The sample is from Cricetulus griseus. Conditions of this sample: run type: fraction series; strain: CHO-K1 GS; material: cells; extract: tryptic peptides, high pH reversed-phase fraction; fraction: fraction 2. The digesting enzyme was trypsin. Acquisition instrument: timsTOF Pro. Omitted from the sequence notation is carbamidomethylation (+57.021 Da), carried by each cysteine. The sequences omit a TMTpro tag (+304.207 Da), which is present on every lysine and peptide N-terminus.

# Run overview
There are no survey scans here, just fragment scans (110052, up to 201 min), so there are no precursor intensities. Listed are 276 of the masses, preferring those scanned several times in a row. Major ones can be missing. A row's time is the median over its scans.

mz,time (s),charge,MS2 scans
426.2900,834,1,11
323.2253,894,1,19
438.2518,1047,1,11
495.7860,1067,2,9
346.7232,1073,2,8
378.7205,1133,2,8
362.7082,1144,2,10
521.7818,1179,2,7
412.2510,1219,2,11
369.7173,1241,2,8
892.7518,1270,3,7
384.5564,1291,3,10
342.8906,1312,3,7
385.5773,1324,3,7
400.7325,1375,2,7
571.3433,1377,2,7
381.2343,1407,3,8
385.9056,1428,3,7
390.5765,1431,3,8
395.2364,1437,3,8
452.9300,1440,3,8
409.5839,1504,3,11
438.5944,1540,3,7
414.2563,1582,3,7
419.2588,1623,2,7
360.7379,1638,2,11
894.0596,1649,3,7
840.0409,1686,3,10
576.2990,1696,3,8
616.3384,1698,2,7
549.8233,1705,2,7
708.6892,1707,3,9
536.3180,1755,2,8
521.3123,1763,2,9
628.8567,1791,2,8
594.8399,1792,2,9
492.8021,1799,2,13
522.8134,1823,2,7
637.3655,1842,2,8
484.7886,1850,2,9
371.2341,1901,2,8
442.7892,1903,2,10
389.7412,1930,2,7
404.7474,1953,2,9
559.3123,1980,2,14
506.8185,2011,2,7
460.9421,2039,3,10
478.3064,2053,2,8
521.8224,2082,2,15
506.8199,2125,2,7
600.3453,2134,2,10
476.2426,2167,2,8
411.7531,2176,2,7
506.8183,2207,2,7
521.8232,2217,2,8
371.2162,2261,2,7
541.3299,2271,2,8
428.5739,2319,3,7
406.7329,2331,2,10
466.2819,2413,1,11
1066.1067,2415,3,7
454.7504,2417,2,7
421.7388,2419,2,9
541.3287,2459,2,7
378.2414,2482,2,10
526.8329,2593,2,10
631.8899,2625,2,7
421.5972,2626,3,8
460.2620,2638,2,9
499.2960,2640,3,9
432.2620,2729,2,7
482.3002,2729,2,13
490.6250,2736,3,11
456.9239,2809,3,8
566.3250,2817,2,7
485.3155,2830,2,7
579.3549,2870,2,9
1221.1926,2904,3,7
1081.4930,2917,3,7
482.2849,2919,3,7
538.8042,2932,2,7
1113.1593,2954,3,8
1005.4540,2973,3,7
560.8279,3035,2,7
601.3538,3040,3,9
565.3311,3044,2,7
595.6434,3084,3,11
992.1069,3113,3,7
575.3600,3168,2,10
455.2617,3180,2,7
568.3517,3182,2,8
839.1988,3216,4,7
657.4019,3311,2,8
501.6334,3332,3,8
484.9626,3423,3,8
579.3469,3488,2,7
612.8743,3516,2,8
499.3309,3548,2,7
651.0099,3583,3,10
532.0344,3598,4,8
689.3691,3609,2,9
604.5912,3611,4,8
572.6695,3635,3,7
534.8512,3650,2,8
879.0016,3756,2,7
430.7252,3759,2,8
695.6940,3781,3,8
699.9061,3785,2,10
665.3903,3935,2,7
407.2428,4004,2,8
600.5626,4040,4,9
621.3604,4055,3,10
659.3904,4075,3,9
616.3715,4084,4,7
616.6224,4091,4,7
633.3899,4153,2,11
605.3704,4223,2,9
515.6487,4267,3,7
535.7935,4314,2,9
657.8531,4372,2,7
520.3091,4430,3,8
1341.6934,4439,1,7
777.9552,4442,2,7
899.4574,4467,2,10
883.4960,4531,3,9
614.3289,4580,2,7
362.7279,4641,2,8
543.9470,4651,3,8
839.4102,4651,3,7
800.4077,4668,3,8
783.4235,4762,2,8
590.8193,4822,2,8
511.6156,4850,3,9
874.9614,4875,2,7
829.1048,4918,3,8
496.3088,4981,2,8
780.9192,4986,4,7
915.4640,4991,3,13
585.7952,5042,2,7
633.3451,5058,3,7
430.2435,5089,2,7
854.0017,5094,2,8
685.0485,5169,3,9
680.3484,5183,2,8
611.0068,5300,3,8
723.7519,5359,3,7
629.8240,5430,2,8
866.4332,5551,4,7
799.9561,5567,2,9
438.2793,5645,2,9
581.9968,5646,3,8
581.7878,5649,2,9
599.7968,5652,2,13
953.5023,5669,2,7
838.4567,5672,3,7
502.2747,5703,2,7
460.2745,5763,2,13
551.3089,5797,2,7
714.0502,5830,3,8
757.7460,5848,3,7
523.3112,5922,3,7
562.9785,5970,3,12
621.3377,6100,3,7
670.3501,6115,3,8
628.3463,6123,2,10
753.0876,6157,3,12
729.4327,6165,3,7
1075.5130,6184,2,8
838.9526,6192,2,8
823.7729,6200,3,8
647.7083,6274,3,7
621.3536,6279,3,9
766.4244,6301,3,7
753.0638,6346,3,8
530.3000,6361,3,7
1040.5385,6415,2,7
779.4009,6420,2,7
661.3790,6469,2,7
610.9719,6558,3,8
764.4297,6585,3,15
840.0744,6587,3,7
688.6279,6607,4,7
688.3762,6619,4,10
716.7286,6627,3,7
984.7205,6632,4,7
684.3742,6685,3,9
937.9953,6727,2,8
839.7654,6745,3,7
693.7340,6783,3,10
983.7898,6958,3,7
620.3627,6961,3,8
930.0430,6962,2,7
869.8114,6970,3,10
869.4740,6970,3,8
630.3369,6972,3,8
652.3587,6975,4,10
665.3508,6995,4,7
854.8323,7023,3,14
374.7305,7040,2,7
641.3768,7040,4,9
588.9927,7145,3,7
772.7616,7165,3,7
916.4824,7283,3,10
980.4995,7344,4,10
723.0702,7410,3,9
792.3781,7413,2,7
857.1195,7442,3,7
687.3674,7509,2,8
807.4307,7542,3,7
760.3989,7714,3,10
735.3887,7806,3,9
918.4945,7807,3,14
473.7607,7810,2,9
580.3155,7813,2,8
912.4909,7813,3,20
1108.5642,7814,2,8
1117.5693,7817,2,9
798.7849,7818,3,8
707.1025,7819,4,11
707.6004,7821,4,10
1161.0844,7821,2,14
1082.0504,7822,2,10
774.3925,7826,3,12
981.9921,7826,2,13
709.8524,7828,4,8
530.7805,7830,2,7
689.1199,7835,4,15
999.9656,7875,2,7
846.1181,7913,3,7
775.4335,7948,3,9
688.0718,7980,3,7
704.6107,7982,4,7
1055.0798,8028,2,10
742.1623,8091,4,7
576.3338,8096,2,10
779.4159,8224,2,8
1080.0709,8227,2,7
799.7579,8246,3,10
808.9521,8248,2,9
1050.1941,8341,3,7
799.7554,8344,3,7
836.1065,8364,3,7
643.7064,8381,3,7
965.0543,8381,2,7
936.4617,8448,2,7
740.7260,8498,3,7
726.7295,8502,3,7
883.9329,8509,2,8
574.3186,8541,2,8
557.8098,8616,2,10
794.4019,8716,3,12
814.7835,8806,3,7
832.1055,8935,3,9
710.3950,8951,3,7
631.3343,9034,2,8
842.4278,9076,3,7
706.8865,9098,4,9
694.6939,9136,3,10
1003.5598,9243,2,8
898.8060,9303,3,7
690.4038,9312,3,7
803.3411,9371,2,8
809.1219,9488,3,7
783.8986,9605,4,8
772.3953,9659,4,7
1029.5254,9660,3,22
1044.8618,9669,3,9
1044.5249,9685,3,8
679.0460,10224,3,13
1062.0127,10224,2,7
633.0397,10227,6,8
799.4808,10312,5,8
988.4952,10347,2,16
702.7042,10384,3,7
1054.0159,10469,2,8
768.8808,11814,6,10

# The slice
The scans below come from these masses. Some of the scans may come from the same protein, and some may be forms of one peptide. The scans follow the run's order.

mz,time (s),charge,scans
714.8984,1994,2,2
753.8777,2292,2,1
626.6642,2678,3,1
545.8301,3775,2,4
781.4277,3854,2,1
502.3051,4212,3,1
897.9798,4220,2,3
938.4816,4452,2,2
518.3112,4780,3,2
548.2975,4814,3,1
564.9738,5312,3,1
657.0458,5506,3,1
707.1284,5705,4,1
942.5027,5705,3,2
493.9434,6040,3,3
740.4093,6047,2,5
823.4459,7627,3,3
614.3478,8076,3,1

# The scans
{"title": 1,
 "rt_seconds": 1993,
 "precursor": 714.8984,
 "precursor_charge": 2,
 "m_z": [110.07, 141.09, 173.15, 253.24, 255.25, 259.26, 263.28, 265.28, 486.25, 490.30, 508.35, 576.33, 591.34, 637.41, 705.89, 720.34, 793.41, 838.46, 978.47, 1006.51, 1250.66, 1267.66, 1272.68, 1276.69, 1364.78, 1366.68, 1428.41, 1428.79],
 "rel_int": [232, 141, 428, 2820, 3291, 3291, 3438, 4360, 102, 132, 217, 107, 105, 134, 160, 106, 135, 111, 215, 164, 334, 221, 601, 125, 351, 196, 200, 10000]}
Candidate peptides:
1. GQTSNEGK	highly likely, 90%
Fragment assignments: 508.35: y_2 | 838.46: y_5 | 490.30: b_2 | 591.34: b_3 | 978.47: b_7 | 705.89: prec-H2O++ | 1428.79: prec

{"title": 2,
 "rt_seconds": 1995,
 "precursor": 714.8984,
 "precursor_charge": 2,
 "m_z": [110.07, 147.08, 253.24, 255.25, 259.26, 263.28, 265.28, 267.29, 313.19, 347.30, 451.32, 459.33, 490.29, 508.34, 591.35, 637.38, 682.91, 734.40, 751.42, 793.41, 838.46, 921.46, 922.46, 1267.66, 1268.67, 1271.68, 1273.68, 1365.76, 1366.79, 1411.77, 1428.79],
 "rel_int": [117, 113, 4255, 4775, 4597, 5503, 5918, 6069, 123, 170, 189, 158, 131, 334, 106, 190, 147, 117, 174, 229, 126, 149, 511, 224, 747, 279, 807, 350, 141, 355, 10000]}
The same precursor as scan 1 and at about the same time. Recurring here: scan 1's b_2, b_3, y_2 and y_5.
Candidate peptides:
1. GQTSNEGK	highly likely, 90%
Fragment assignments: 451.32: y_1 | 508.34: y_2 | 637.38: y_3 | 751.42: y_4 | 838.46: y_5 | 490.29: b_2 | 591.35: b_3 | 921.46: b_6 | 734.40: y_4-NH3 | 1428.79: prec

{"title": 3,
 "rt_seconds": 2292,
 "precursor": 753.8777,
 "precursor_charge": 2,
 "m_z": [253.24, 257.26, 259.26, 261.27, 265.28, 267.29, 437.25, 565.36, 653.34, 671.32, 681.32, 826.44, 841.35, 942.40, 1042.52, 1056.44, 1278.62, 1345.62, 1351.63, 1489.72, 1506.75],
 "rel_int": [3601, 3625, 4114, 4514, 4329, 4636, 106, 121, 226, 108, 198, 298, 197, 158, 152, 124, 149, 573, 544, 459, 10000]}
Candidate peptides:
1. CSECTNK	highly likely, 90%
Fragment assignments: 565.36: y_2 | 826.44: y_4 | 1042.52: y_6 | 681.32: b_3 | 841.35: b_4 | 942.40: b_5 | 1056.44: b_6 | 437.25: a_1 | 1506.75: prec

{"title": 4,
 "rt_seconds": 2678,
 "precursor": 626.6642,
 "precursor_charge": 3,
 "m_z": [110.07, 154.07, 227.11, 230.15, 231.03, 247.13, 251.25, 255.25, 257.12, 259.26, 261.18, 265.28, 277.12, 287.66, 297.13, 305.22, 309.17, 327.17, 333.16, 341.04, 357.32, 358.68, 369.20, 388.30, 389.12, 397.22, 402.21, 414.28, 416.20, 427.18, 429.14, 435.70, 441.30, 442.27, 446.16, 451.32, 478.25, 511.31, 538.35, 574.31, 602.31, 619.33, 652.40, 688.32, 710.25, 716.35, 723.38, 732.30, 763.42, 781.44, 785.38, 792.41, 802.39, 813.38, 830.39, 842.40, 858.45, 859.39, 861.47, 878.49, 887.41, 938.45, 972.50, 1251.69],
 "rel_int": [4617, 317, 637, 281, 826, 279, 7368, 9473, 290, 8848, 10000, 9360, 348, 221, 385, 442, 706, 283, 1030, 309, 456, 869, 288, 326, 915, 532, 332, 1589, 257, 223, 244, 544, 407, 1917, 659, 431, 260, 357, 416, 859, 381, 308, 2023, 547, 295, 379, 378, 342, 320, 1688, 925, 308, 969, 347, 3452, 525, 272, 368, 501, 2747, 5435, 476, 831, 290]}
Candidate peptides:
1. HCNNGIPENSK	almost certain, 99%
Fragment assignments: 451.32: y_1 | 538.35: y_2 | 652.40: y_3 | 781.44: y_4 | 878.49: y_5 | 442.27: b_1 | 602.31: b_2 | 716.35: b_3 | 358.68: b_3++ | 830.39: b_4 | 887.41: b_5 | 763.42: y_4-H2O | 861.47: y_5-NH3 | 435.70: b_5-NH3++ | 414.28: a_1 | 574.31: a_2 | 802.39: a_4 | 389.12: int(CNN) | 110.07: imm H | 305.22: cleaved tag

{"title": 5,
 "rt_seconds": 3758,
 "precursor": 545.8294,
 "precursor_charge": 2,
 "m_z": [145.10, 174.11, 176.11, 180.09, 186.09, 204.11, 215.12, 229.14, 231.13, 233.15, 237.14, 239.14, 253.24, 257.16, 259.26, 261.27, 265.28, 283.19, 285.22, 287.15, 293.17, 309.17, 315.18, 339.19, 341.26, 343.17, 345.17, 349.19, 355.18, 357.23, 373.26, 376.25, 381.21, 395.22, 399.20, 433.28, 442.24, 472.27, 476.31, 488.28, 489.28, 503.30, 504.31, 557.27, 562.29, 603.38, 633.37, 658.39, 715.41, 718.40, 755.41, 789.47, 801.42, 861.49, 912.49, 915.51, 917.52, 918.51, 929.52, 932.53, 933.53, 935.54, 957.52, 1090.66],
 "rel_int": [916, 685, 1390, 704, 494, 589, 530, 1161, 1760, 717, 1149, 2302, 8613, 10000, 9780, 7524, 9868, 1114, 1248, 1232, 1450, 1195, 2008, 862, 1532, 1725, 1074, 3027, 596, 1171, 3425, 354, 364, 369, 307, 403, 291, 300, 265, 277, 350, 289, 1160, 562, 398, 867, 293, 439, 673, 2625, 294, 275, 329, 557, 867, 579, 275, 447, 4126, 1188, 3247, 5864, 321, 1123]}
Candidate peptides:
1. AGAVDVVR	almost certain, 98%
Fragment assignments: 373.26: y_3 | 488.28: y_4 | 658.39: y_6 | 715.41: y_7 | 376.25: b_1 | 433.28: b_2 | 504.31: b_3 | 603.38: b_4 | 718.40: b_5 | 257.16: y_2-NH3 | 476.31: a_3 | 1090.66: prec

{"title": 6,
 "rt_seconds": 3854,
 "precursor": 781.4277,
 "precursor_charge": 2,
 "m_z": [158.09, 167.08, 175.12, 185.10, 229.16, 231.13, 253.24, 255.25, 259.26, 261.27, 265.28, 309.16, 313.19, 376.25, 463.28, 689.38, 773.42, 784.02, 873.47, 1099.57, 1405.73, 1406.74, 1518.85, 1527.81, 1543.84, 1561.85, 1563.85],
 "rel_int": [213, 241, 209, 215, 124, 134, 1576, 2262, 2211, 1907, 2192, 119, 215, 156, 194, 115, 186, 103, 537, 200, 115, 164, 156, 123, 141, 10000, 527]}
Candidate peptides:
1. ASPEPSALTTQR	highly likely, 90%
Fragment assignments: 175.12: y_1 | 1099.57: y_10 | 376.25: b_1 | 463.28: b_2 | 689.38: b_4 | 873.47: b_6 | 158.09: y_1-NH3 | 1561.85: prec

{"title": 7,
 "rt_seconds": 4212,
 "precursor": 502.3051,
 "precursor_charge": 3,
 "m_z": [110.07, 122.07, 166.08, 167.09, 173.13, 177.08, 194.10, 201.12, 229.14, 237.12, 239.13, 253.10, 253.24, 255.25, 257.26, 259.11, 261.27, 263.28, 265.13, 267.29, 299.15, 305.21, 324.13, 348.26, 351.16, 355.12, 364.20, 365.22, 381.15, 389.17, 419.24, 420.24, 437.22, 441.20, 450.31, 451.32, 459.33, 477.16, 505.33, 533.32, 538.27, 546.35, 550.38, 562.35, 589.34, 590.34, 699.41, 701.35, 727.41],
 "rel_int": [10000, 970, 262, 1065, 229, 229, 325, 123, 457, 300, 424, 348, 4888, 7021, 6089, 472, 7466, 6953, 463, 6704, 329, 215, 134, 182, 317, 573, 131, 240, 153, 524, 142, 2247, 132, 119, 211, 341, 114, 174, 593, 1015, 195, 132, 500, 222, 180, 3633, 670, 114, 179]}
Candidate peptides:
1. DIGHEVVK	almost certain, 99%
Fragment assignments: 451.32: y_1 | 550.38: y_2 | 420.24: b_1 | 533.32: b_2 | 590.34: b_3 | 727.41: b_4 | 364.20: b_4++ | 505.33: a_2 | 562.35: a_3 | 699.41: a_4 | 110.07: imm H | 305.21: cleaved tag

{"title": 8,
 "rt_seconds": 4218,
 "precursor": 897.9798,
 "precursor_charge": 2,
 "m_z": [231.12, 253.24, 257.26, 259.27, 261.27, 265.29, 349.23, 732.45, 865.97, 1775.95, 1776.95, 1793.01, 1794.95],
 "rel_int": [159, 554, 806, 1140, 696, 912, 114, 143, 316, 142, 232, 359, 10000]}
Candidate peptides:
1. SLQVASTATSSGEPR	about even, 60%
Fragment assignments: 732.45: b_4 | 1794.95: prec

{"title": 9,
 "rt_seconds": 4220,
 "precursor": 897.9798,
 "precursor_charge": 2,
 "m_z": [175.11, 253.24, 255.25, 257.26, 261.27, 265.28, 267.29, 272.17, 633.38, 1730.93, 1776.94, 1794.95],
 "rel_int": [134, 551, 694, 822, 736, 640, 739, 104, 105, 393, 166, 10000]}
Candidate peptides:
1. SLQVASTATSSGEPR	about even, 60%
Fragment assignments: 272.17: y_2 | 633.38: b_3 | 1794.95: prec

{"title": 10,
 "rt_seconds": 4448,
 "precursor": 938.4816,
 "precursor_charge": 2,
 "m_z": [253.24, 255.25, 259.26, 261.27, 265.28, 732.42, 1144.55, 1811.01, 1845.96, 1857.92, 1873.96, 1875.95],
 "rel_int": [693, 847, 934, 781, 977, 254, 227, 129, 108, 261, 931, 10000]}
Candidate peptides:
1. VQAEPPSCSLPSGSR	about even, 60%
Fragment assignments: 1144.55: y_11 | 732.42: b_4 | 1875.95: prec

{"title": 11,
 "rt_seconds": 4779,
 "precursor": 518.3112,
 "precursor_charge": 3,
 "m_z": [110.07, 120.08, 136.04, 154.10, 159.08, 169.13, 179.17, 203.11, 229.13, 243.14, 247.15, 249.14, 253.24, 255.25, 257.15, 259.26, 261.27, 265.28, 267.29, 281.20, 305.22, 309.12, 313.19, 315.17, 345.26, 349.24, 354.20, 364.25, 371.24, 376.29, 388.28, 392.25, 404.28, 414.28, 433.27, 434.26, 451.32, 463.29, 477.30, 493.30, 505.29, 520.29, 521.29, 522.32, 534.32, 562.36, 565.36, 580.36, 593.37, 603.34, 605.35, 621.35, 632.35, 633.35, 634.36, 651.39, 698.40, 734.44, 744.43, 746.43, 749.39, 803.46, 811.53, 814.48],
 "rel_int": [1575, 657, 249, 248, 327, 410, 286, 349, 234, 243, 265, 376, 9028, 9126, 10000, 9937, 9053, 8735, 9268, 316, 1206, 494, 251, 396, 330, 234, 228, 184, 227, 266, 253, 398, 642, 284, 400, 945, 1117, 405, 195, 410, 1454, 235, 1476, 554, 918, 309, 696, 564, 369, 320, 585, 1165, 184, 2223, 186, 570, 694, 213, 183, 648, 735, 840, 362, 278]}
Candidate peptides:
1. EAQLGVAEK	highly likely, 90%
Fragment assignments: 451.32: y_1 | 580.36: y_2 | 651.39: y_3 | 434.26: b_1 | 505.29: b_2 | 633.35: b_3 | 746.43: b_4 | 803.46: b_5 | 477.30: a_2 | 605.35: a_3

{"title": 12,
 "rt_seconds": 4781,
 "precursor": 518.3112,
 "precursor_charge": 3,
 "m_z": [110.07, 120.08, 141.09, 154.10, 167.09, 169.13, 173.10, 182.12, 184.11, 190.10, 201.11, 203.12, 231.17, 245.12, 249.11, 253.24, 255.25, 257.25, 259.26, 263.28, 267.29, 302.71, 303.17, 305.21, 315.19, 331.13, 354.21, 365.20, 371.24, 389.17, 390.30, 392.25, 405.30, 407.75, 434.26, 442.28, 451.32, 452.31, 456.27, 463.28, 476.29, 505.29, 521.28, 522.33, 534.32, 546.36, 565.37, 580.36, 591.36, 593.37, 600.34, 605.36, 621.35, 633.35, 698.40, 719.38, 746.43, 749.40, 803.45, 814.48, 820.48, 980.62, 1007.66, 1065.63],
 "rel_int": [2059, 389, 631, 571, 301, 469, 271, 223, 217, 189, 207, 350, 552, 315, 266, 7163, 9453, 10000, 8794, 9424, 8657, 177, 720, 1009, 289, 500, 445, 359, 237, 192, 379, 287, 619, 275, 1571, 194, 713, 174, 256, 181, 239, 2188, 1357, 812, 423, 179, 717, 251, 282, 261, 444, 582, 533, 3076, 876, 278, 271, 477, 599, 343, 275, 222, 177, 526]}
The same precursor as scan 11 and at about the same time. Recurring here: that scan's b_1, b_2, b_3, b_4, b_5, y_1 and y_2.
Candidate peptides:
1. EAQLGVAEK	highly likely, 90%
Fragment assignments: 451.32: y_1 | 580.36: y_2 | 434.26: b_1 | 505.29: b_2 | 633.35: b_3 | 746.43: b_4 | 803.45: b_5 | 605.36: a_3 | 305.21: cleaved tag

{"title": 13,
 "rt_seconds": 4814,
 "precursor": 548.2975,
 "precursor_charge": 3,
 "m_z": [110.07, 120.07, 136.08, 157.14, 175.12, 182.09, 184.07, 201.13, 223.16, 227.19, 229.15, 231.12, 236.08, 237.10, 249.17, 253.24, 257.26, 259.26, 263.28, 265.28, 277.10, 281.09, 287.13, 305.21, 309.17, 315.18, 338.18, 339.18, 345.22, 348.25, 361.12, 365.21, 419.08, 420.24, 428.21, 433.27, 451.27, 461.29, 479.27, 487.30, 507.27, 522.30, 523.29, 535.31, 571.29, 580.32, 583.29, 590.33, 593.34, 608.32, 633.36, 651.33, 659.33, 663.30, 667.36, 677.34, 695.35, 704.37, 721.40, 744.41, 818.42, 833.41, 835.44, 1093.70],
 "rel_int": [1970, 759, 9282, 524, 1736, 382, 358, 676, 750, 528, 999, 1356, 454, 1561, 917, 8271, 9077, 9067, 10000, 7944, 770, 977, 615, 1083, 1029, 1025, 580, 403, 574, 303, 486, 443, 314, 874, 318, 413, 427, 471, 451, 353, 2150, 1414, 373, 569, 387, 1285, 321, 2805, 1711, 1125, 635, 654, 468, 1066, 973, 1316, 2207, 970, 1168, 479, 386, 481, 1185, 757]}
Candidate peptides:
1. DSTSLNQAALYR	almost certain, 99%
Fragment assignments: 175.12: y_1 | 338.18: y_2 | 451.27: y_3 | 522.30: y_4 | 593.34: y_5 | 721.40: y_6 | 835.44: y_7 | 420.24: b_1 | 507.27: b_2 | 608.32: b_3 | 695.35: b_4 | 704.37: y_6-NH3 | 818.42: y_7-NH3 | 677.34: b_4-H2O | 479.27: a_2 | 580.32: a_3 | 667.36: a_4 | 136.08: imm Y

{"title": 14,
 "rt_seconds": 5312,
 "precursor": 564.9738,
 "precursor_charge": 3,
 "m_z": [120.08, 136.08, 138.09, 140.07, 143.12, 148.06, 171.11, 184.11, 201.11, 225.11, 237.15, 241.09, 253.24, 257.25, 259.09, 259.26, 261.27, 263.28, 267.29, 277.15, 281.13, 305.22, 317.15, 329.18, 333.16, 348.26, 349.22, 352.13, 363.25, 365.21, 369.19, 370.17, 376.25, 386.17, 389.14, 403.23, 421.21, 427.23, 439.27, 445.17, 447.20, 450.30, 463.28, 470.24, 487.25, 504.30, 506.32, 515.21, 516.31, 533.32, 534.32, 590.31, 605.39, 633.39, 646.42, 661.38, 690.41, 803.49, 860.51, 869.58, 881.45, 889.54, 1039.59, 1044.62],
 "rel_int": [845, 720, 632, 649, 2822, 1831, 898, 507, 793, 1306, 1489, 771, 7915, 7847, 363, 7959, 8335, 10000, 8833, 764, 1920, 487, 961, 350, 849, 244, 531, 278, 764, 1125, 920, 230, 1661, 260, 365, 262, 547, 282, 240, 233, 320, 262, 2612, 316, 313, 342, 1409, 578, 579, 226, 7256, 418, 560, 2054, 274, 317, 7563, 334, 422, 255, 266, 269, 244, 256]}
Candidate peptides: not identified

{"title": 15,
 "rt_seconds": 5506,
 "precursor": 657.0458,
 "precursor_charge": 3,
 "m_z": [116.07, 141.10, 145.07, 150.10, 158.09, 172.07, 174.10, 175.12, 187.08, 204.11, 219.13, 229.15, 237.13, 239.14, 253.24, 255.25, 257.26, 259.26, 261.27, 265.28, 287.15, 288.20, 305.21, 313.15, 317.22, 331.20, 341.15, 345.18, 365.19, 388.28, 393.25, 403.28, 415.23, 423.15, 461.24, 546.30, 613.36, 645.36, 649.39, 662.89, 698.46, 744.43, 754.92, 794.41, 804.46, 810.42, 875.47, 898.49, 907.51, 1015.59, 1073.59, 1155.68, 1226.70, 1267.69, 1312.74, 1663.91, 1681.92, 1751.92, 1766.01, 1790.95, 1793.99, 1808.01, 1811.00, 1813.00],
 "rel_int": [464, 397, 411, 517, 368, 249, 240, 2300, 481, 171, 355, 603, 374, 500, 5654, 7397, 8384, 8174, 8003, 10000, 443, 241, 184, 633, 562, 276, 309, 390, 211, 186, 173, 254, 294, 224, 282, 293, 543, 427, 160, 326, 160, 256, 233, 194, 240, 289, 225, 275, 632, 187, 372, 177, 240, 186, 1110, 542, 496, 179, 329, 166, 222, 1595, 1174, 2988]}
Candidate peptides:
1. GSSAADKVVEEIR	highly likely, 90%
Fragment assignments: 175.12: y_1 | 288.20: y_2 | 645.36: y_5 | 744.43: y_6 | 804.46: y_12++ | 613.36: b_7++ | 662.89: b_8++ | 1681.92: b_11 | 158.09: y_1-NH3 | 1663.91: b_11-H2O | 305.21: cleaved tag

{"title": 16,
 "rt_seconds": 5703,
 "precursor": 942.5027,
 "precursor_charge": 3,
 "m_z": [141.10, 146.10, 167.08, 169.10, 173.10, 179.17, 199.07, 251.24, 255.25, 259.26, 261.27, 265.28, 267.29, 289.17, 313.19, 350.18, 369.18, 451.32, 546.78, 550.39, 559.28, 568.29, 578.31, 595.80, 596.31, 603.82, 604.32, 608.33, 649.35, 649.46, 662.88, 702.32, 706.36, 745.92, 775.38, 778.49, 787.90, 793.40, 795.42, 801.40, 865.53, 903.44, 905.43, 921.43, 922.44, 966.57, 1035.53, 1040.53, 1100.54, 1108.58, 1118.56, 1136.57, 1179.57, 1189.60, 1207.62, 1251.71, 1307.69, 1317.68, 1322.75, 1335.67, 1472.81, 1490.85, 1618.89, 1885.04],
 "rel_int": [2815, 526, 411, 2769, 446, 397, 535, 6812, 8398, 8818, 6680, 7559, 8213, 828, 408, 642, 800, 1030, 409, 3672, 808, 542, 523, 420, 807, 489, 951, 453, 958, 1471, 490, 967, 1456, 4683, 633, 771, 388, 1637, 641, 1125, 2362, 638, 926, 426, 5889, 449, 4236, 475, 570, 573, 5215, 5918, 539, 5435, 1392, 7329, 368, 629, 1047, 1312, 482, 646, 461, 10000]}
Candidate peptides:
1. GSEAGSELTAQPAAPSTTSEVVK	almost certain, 99%
Fragment assignments: 451.32: y_1 | 550.39: y_2 | 649.46: y_3 | 778.49: y_4 | 865.53: y_5 | 966.57: y_6 | 1251.71: y_9 | 1322.75: y_10 | 1490.85: y_12 | 745.92: y_12++ | 1618.89: y_13 | 578.31: b_3 | 649.35: b_4 | 706.36: b_5 | 793.40: b_6 | 922.44: b_7 | 1035.53: b_8 | 1136.57: b_9 | 1207.62: b_10 | 1335.67: b_11 | 1472.81: y_12-H2O | 775.38: b_6-H2O | 1118.56: b_9-H2O | 1189.60: b_10-H2O | 1317.68: b_11-H2O | 1108.58: a_9 | 141.10: int(PA-CO) | 169.10: int(PA)

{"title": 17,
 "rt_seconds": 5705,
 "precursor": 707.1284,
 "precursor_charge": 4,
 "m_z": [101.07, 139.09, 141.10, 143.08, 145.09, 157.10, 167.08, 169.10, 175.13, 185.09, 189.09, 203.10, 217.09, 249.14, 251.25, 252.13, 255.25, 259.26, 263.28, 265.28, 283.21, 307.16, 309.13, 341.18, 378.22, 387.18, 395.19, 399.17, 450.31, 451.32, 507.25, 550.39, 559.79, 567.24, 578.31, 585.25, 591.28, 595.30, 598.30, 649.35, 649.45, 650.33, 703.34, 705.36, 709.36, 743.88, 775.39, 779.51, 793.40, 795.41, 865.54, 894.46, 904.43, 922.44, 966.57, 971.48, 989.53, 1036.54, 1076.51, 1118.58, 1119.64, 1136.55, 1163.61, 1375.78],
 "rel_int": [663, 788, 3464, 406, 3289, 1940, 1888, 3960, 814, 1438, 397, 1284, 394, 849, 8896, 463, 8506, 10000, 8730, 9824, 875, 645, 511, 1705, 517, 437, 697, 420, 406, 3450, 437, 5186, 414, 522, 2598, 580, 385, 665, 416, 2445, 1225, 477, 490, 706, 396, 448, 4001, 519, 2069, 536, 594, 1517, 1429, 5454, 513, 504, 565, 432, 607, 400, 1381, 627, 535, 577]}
The same neutral mass as scan 16, in a different charge state and at about the same time. Recurring here: that scan's b_3, b_4, b_6, b_7, y_1, y_2, y_3 and y_6.
Candidate peptides:
1. GSEAGSELTAQPAAPSTTSEVVK	highly likely, 90%
Fragment assignments: 451.32: y_1 | 550.39: y_2 | 649.45: y_3 | 966.57: y_6 | 578.31: b_3 | 649.35: b_4 | 793.40: b_6 | 922.44: b_7 | 1375.78: y_11-H2O | 775.39: b_6-H2O | 904.43: b_7-H2O

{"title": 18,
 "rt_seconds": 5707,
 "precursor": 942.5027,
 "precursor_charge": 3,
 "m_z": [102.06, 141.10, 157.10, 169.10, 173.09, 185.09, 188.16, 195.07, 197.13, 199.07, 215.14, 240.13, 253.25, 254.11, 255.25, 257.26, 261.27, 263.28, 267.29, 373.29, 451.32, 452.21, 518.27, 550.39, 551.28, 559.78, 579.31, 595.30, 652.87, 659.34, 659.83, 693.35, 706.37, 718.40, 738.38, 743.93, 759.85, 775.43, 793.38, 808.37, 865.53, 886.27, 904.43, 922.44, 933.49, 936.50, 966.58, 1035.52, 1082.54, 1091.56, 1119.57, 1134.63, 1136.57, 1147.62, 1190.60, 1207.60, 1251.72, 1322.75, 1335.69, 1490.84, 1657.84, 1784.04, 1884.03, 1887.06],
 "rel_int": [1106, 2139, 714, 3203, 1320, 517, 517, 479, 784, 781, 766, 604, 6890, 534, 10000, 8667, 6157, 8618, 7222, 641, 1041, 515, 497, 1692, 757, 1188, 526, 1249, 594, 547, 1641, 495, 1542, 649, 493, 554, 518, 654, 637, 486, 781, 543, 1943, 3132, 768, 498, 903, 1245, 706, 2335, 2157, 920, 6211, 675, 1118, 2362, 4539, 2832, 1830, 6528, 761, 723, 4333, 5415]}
The same precursor as scan 16 and at about the same time. Recurring here: scan 16's b_11, y_1, y_2, y_5, y_6, y_9, y_10 and y_12.
Candidate peptides:
1. GSEAGSELTAQPAAPSTTSEVVK	almost certain, 99%
Fragment assignments: 451.32: y_1 | 550.39: y_2 | 865.53: y_5 | 966.58: y_6 | 1251.72: y_9 | 1322.75: y_10 | 1490.84: y_12 | 706.37: b_5 | 922.44: b_7 | 1035.52: b_8 | 1136.57: b_9 | 1207.60: b_10 | 1335.69: b_11 | 652.87: y_10-H2O++ | 1887.06: y_16-NH3 | 904.43: b_7-H2O | 936.50: prec-H2O+++ | 240.13: int(PAA) | 102.06: imm E

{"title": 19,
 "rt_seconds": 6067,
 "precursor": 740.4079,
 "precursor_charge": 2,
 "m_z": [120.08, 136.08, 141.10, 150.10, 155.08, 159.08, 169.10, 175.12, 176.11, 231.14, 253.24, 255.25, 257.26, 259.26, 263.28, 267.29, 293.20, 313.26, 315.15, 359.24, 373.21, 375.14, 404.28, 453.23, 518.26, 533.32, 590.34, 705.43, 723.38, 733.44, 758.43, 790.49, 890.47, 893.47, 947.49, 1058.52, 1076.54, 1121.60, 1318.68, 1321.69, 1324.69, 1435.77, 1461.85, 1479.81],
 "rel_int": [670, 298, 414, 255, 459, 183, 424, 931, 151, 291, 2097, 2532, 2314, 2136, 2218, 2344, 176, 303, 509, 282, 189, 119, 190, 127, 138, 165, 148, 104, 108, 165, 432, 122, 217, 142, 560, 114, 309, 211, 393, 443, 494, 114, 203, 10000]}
Candidate peptides:
1. VEGPAFTDAIR	highly likely, 90%
Fragment assignments: 175.12: y_1 | 359.24: y_3 | 890.47: y_8 | 947.49: y_9 | 1076.54: y_10 | 404.28: b_1 | 533.32: b_2 | 590.34: b_3 | 758.43: b_5 | 1121.60: b_8 | 1058.52: y_10-H2O | 1479.81: prec | 120.08: imm F

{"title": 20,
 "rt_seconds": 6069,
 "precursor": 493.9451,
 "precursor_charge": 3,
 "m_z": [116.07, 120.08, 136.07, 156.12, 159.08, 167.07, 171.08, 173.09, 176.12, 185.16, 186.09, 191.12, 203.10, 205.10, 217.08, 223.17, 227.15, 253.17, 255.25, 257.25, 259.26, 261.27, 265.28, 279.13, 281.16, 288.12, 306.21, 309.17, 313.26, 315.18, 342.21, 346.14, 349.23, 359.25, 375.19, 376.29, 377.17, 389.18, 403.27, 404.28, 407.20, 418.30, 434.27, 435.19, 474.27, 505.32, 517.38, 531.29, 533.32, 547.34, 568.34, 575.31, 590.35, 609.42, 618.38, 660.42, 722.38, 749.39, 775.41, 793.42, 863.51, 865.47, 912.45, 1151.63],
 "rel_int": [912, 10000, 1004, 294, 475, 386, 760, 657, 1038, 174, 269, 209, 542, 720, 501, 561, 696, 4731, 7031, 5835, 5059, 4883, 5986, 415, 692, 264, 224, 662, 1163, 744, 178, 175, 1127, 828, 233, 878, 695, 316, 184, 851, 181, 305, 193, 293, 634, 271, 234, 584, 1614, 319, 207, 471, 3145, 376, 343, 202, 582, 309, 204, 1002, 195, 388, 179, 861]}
Same neutral mass as scan 19, at another charge and at about the same time. Shared peaks include scan 19's b_1, b_2 and b_3.
Candidate peptides:
1. VEGPAFTDAIR	almost certain, 99%
Fragment assignments: 474.27: y_4 | 575.31: y_5 | 722.38: y_6 | 793.42: y_7 | 404.28: b_1 | 533.32: b_2 | 590.35: b_3 | 342.21: y_3-NH3 | 775.41: y_7-H2O | 376.29: a_1 | 288.12: int(TDA) | 435.19: int(AFTD) | 120.08: imm F

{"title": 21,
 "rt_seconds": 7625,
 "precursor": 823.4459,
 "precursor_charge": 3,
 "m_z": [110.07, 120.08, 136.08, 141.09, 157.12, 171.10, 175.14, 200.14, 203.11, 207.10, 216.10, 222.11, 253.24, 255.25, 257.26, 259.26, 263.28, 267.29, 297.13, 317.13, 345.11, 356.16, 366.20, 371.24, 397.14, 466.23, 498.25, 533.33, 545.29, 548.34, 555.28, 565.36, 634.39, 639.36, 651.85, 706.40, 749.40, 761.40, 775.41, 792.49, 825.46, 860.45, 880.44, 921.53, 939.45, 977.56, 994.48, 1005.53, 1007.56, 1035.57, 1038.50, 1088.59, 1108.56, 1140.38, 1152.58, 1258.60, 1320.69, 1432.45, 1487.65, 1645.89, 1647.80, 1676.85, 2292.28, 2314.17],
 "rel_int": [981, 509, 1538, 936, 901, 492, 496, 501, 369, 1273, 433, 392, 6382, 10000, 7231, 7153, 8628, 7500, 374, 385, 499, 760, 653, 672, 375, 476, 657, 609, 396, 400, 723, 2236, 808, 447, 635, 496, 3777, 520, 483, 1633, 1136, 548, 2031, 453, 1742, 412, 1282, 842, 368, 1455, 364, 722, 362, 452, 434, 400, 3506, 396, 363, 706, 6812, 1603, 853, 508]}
Candidate peptides:
1. EVTDMNLNVINEGGINK	almost certain, 99%
Fragment assignments: 565.36: y_2 | 792.49: y_5 | 921.53: y_6 | 1035.57: y_7 | 533.33: b_2 | 749.40: b_4 | 880.44: b_5 | 994.48: b_6 | 1320.69: b_9 | 1676.85: b_12 | 548.34: y_2-NH3

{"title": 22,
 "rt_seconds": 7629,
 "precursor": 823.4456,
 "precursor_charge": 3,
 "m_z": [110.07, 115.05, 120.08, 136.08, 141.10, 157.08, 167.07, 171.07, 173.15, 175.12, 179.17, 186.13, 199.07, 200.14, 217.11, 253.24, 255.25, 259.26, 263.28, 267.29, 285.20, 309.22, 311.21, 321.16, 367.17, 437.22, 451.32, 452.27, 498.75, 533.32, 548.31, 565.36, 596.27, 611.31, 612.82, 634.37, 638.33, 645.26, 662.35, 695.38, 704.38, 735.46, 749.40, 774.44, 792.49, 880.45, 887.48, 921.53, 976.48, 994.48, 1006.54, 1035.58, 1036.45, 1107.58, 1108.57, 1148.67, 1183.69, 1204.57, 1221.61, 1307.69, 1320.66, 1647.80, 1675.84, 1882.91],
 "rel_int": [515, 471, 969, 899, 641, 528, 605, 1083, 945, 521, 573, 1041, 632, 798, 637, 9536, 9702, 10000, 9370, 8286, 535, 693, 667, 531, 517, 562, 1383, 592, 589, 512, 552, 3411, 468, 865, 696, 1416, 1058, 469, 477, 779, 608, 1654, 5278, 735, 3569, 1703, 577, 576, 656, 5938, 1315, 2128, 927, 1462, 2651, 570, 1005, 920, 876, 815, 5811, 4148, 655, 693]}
Same precursor as scan 21 and at about the same time. Recurring here: scan 21's b_4, b_5, b_6, b_9, y_2, y_5, y_6 and y_7.
Candidate peptides:
1. EVTDMNLNVINEGGINK	almost certain, 99%
Fragment assignments: 451.32: y_1 | 565.36: y_2 | 735.46: y_4 | 792.49: y_5 | 921.53: y_6 | 1035.58: y_7 | 1148.67: y_8 | 533.32: b_2 | 634.37: b_3 | 749.40: b_4 | 880.45: b_5 | 994.48: b_6 | 1107.58: b_7 | 1221.61: b_8 | 1320.66: b_9 | 452.27: y_6-H2O++ | 976.48: b_6-H2O | 1204.57: b_8-NH3

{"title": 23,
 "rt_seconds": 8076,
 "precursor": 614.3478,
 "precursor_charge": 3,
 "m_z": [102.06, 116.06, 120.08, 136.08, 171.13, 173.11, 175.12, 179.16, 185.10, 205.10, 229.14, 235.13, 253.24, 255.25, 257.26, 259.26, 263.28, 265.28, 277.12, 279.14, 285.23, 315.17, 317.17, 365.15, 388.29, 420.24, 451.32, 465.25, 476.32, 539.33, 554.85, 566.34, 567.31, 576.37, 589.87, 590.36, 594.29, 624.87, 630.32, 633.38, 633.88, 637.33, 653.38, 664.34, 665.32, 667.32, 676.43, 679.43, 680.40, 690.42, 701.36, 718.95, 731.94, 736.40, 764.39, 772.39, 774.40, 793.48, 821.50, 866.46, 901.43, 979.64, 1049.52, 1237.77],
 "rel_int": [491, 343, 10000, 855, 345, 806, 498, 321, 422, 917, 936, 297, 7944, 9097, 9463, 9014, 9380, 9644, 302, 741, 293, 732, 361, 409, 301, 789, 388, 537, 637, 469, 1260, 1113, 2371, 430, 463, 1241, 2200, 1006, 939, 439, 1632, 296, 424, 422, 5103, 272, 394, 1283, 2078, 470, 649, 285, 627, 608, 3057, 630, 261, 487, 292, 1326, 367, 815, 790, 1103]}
Candidate peptides:
1. CEAVVADILDK	highly likely, 90%
Fragment assignments: 451.32: y_1 | 566.34: y_2 | 679.43: y_3 | 539.33: y_7++ | 465.25: b_1 | 594.29: b_2 | 665.32: b_3 | 764.39: b_4 | 1049.52: b_7 | 637.33: a_3 | 736.40: a_4 | 102.06: imm E

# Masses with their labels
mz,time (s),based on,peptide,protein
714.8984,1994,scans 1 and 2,GQTSNEGK,Tumor necrosis factor receptor superfamily member 10B (G3GUY9)
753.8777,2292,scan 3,CSECTNK,Tumor necrosis factor receptor superfamily member 10B (G3GUY9)
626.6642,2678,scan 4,HCNNGIPENSK,Niban2
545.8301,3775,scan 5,AGAVDVVR,Pitpnm1
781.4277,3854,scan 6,ASPEPSALTTQR,Pitpnm1
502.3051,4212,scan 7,DIGHEVVK,Peroxisomal multifunctional enzyme type 2 (A0A061IM51)
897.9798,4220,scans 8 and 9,SLQVASTATSSGEPR (uncertain),"Pitpnm1, if the peptide is right"
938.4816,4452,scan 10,VQAEPPSCSLPSGSR (uncertain),"Rbmx2, if the peptide is right"
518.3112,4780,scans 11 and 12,EAQLGVAEK,Rbmx2
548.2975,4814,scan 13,DSTSLNQAALYR,Peroxisomal multifunctional enzyme type 2 (A0A061IM51)
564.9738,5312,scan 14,unassigned,-
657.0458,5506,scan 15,GSSAADKVVEEIR,Peroxisomal multifunctional enzyme type 2 (A0A061IM51)
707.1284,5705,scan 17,GSEAGSELTAQPAAPSTTSEVVK,Pitpnm1
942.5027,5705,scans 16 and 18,GSEAGSELTAQPAAPSTTSEVVK,Pitpnm1
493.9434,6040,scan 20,VEGPAFTDAIR,Niban2
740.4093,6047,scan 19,VEGPAFTDAIR,Niban2
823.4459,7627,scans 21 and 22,EVTDMNLNVINEGGINK,Niban2
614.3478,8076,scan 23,CEAVVADILDK,Peroxisomal multifunctional enzyme type 2 (A0A061IM51)

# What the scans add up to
- Scans 1, 2 and 3: 2 peptides of Tumor necrosis factor receptor superfamily member 10B (I79_001515, G3GUY9). These scans cover residues 153-159 and 233-240 of its 320 residues.
- Scans 4, 19, 20, 21 and 22: 3 peptides of Niban apoptosis regulator 2 (Niban2, A0A8C2M9G1). These scans cover residues 193-214 and 368-384 of its 748 residues.
- Scans 5, 6, 16, 17 and 18: 3 peptides of Membrane-associated phosphatidylinositol transfer protein 1 (Pitpnm1, G3I3Z0). These scans cover residues 621-632, 805-827 and 1046-1053 of its 1244 residues. Scans 8 and 9 may belong here too.
- Scans 7, 13, 15 and 23: 4 peptides of Peroxisomal multifunctional enzyme type 2 (H671_2g5588, A0A061IM51). These scans cover residues 51-63, 424-434, 494-505 and 676-683 of its 775 residues.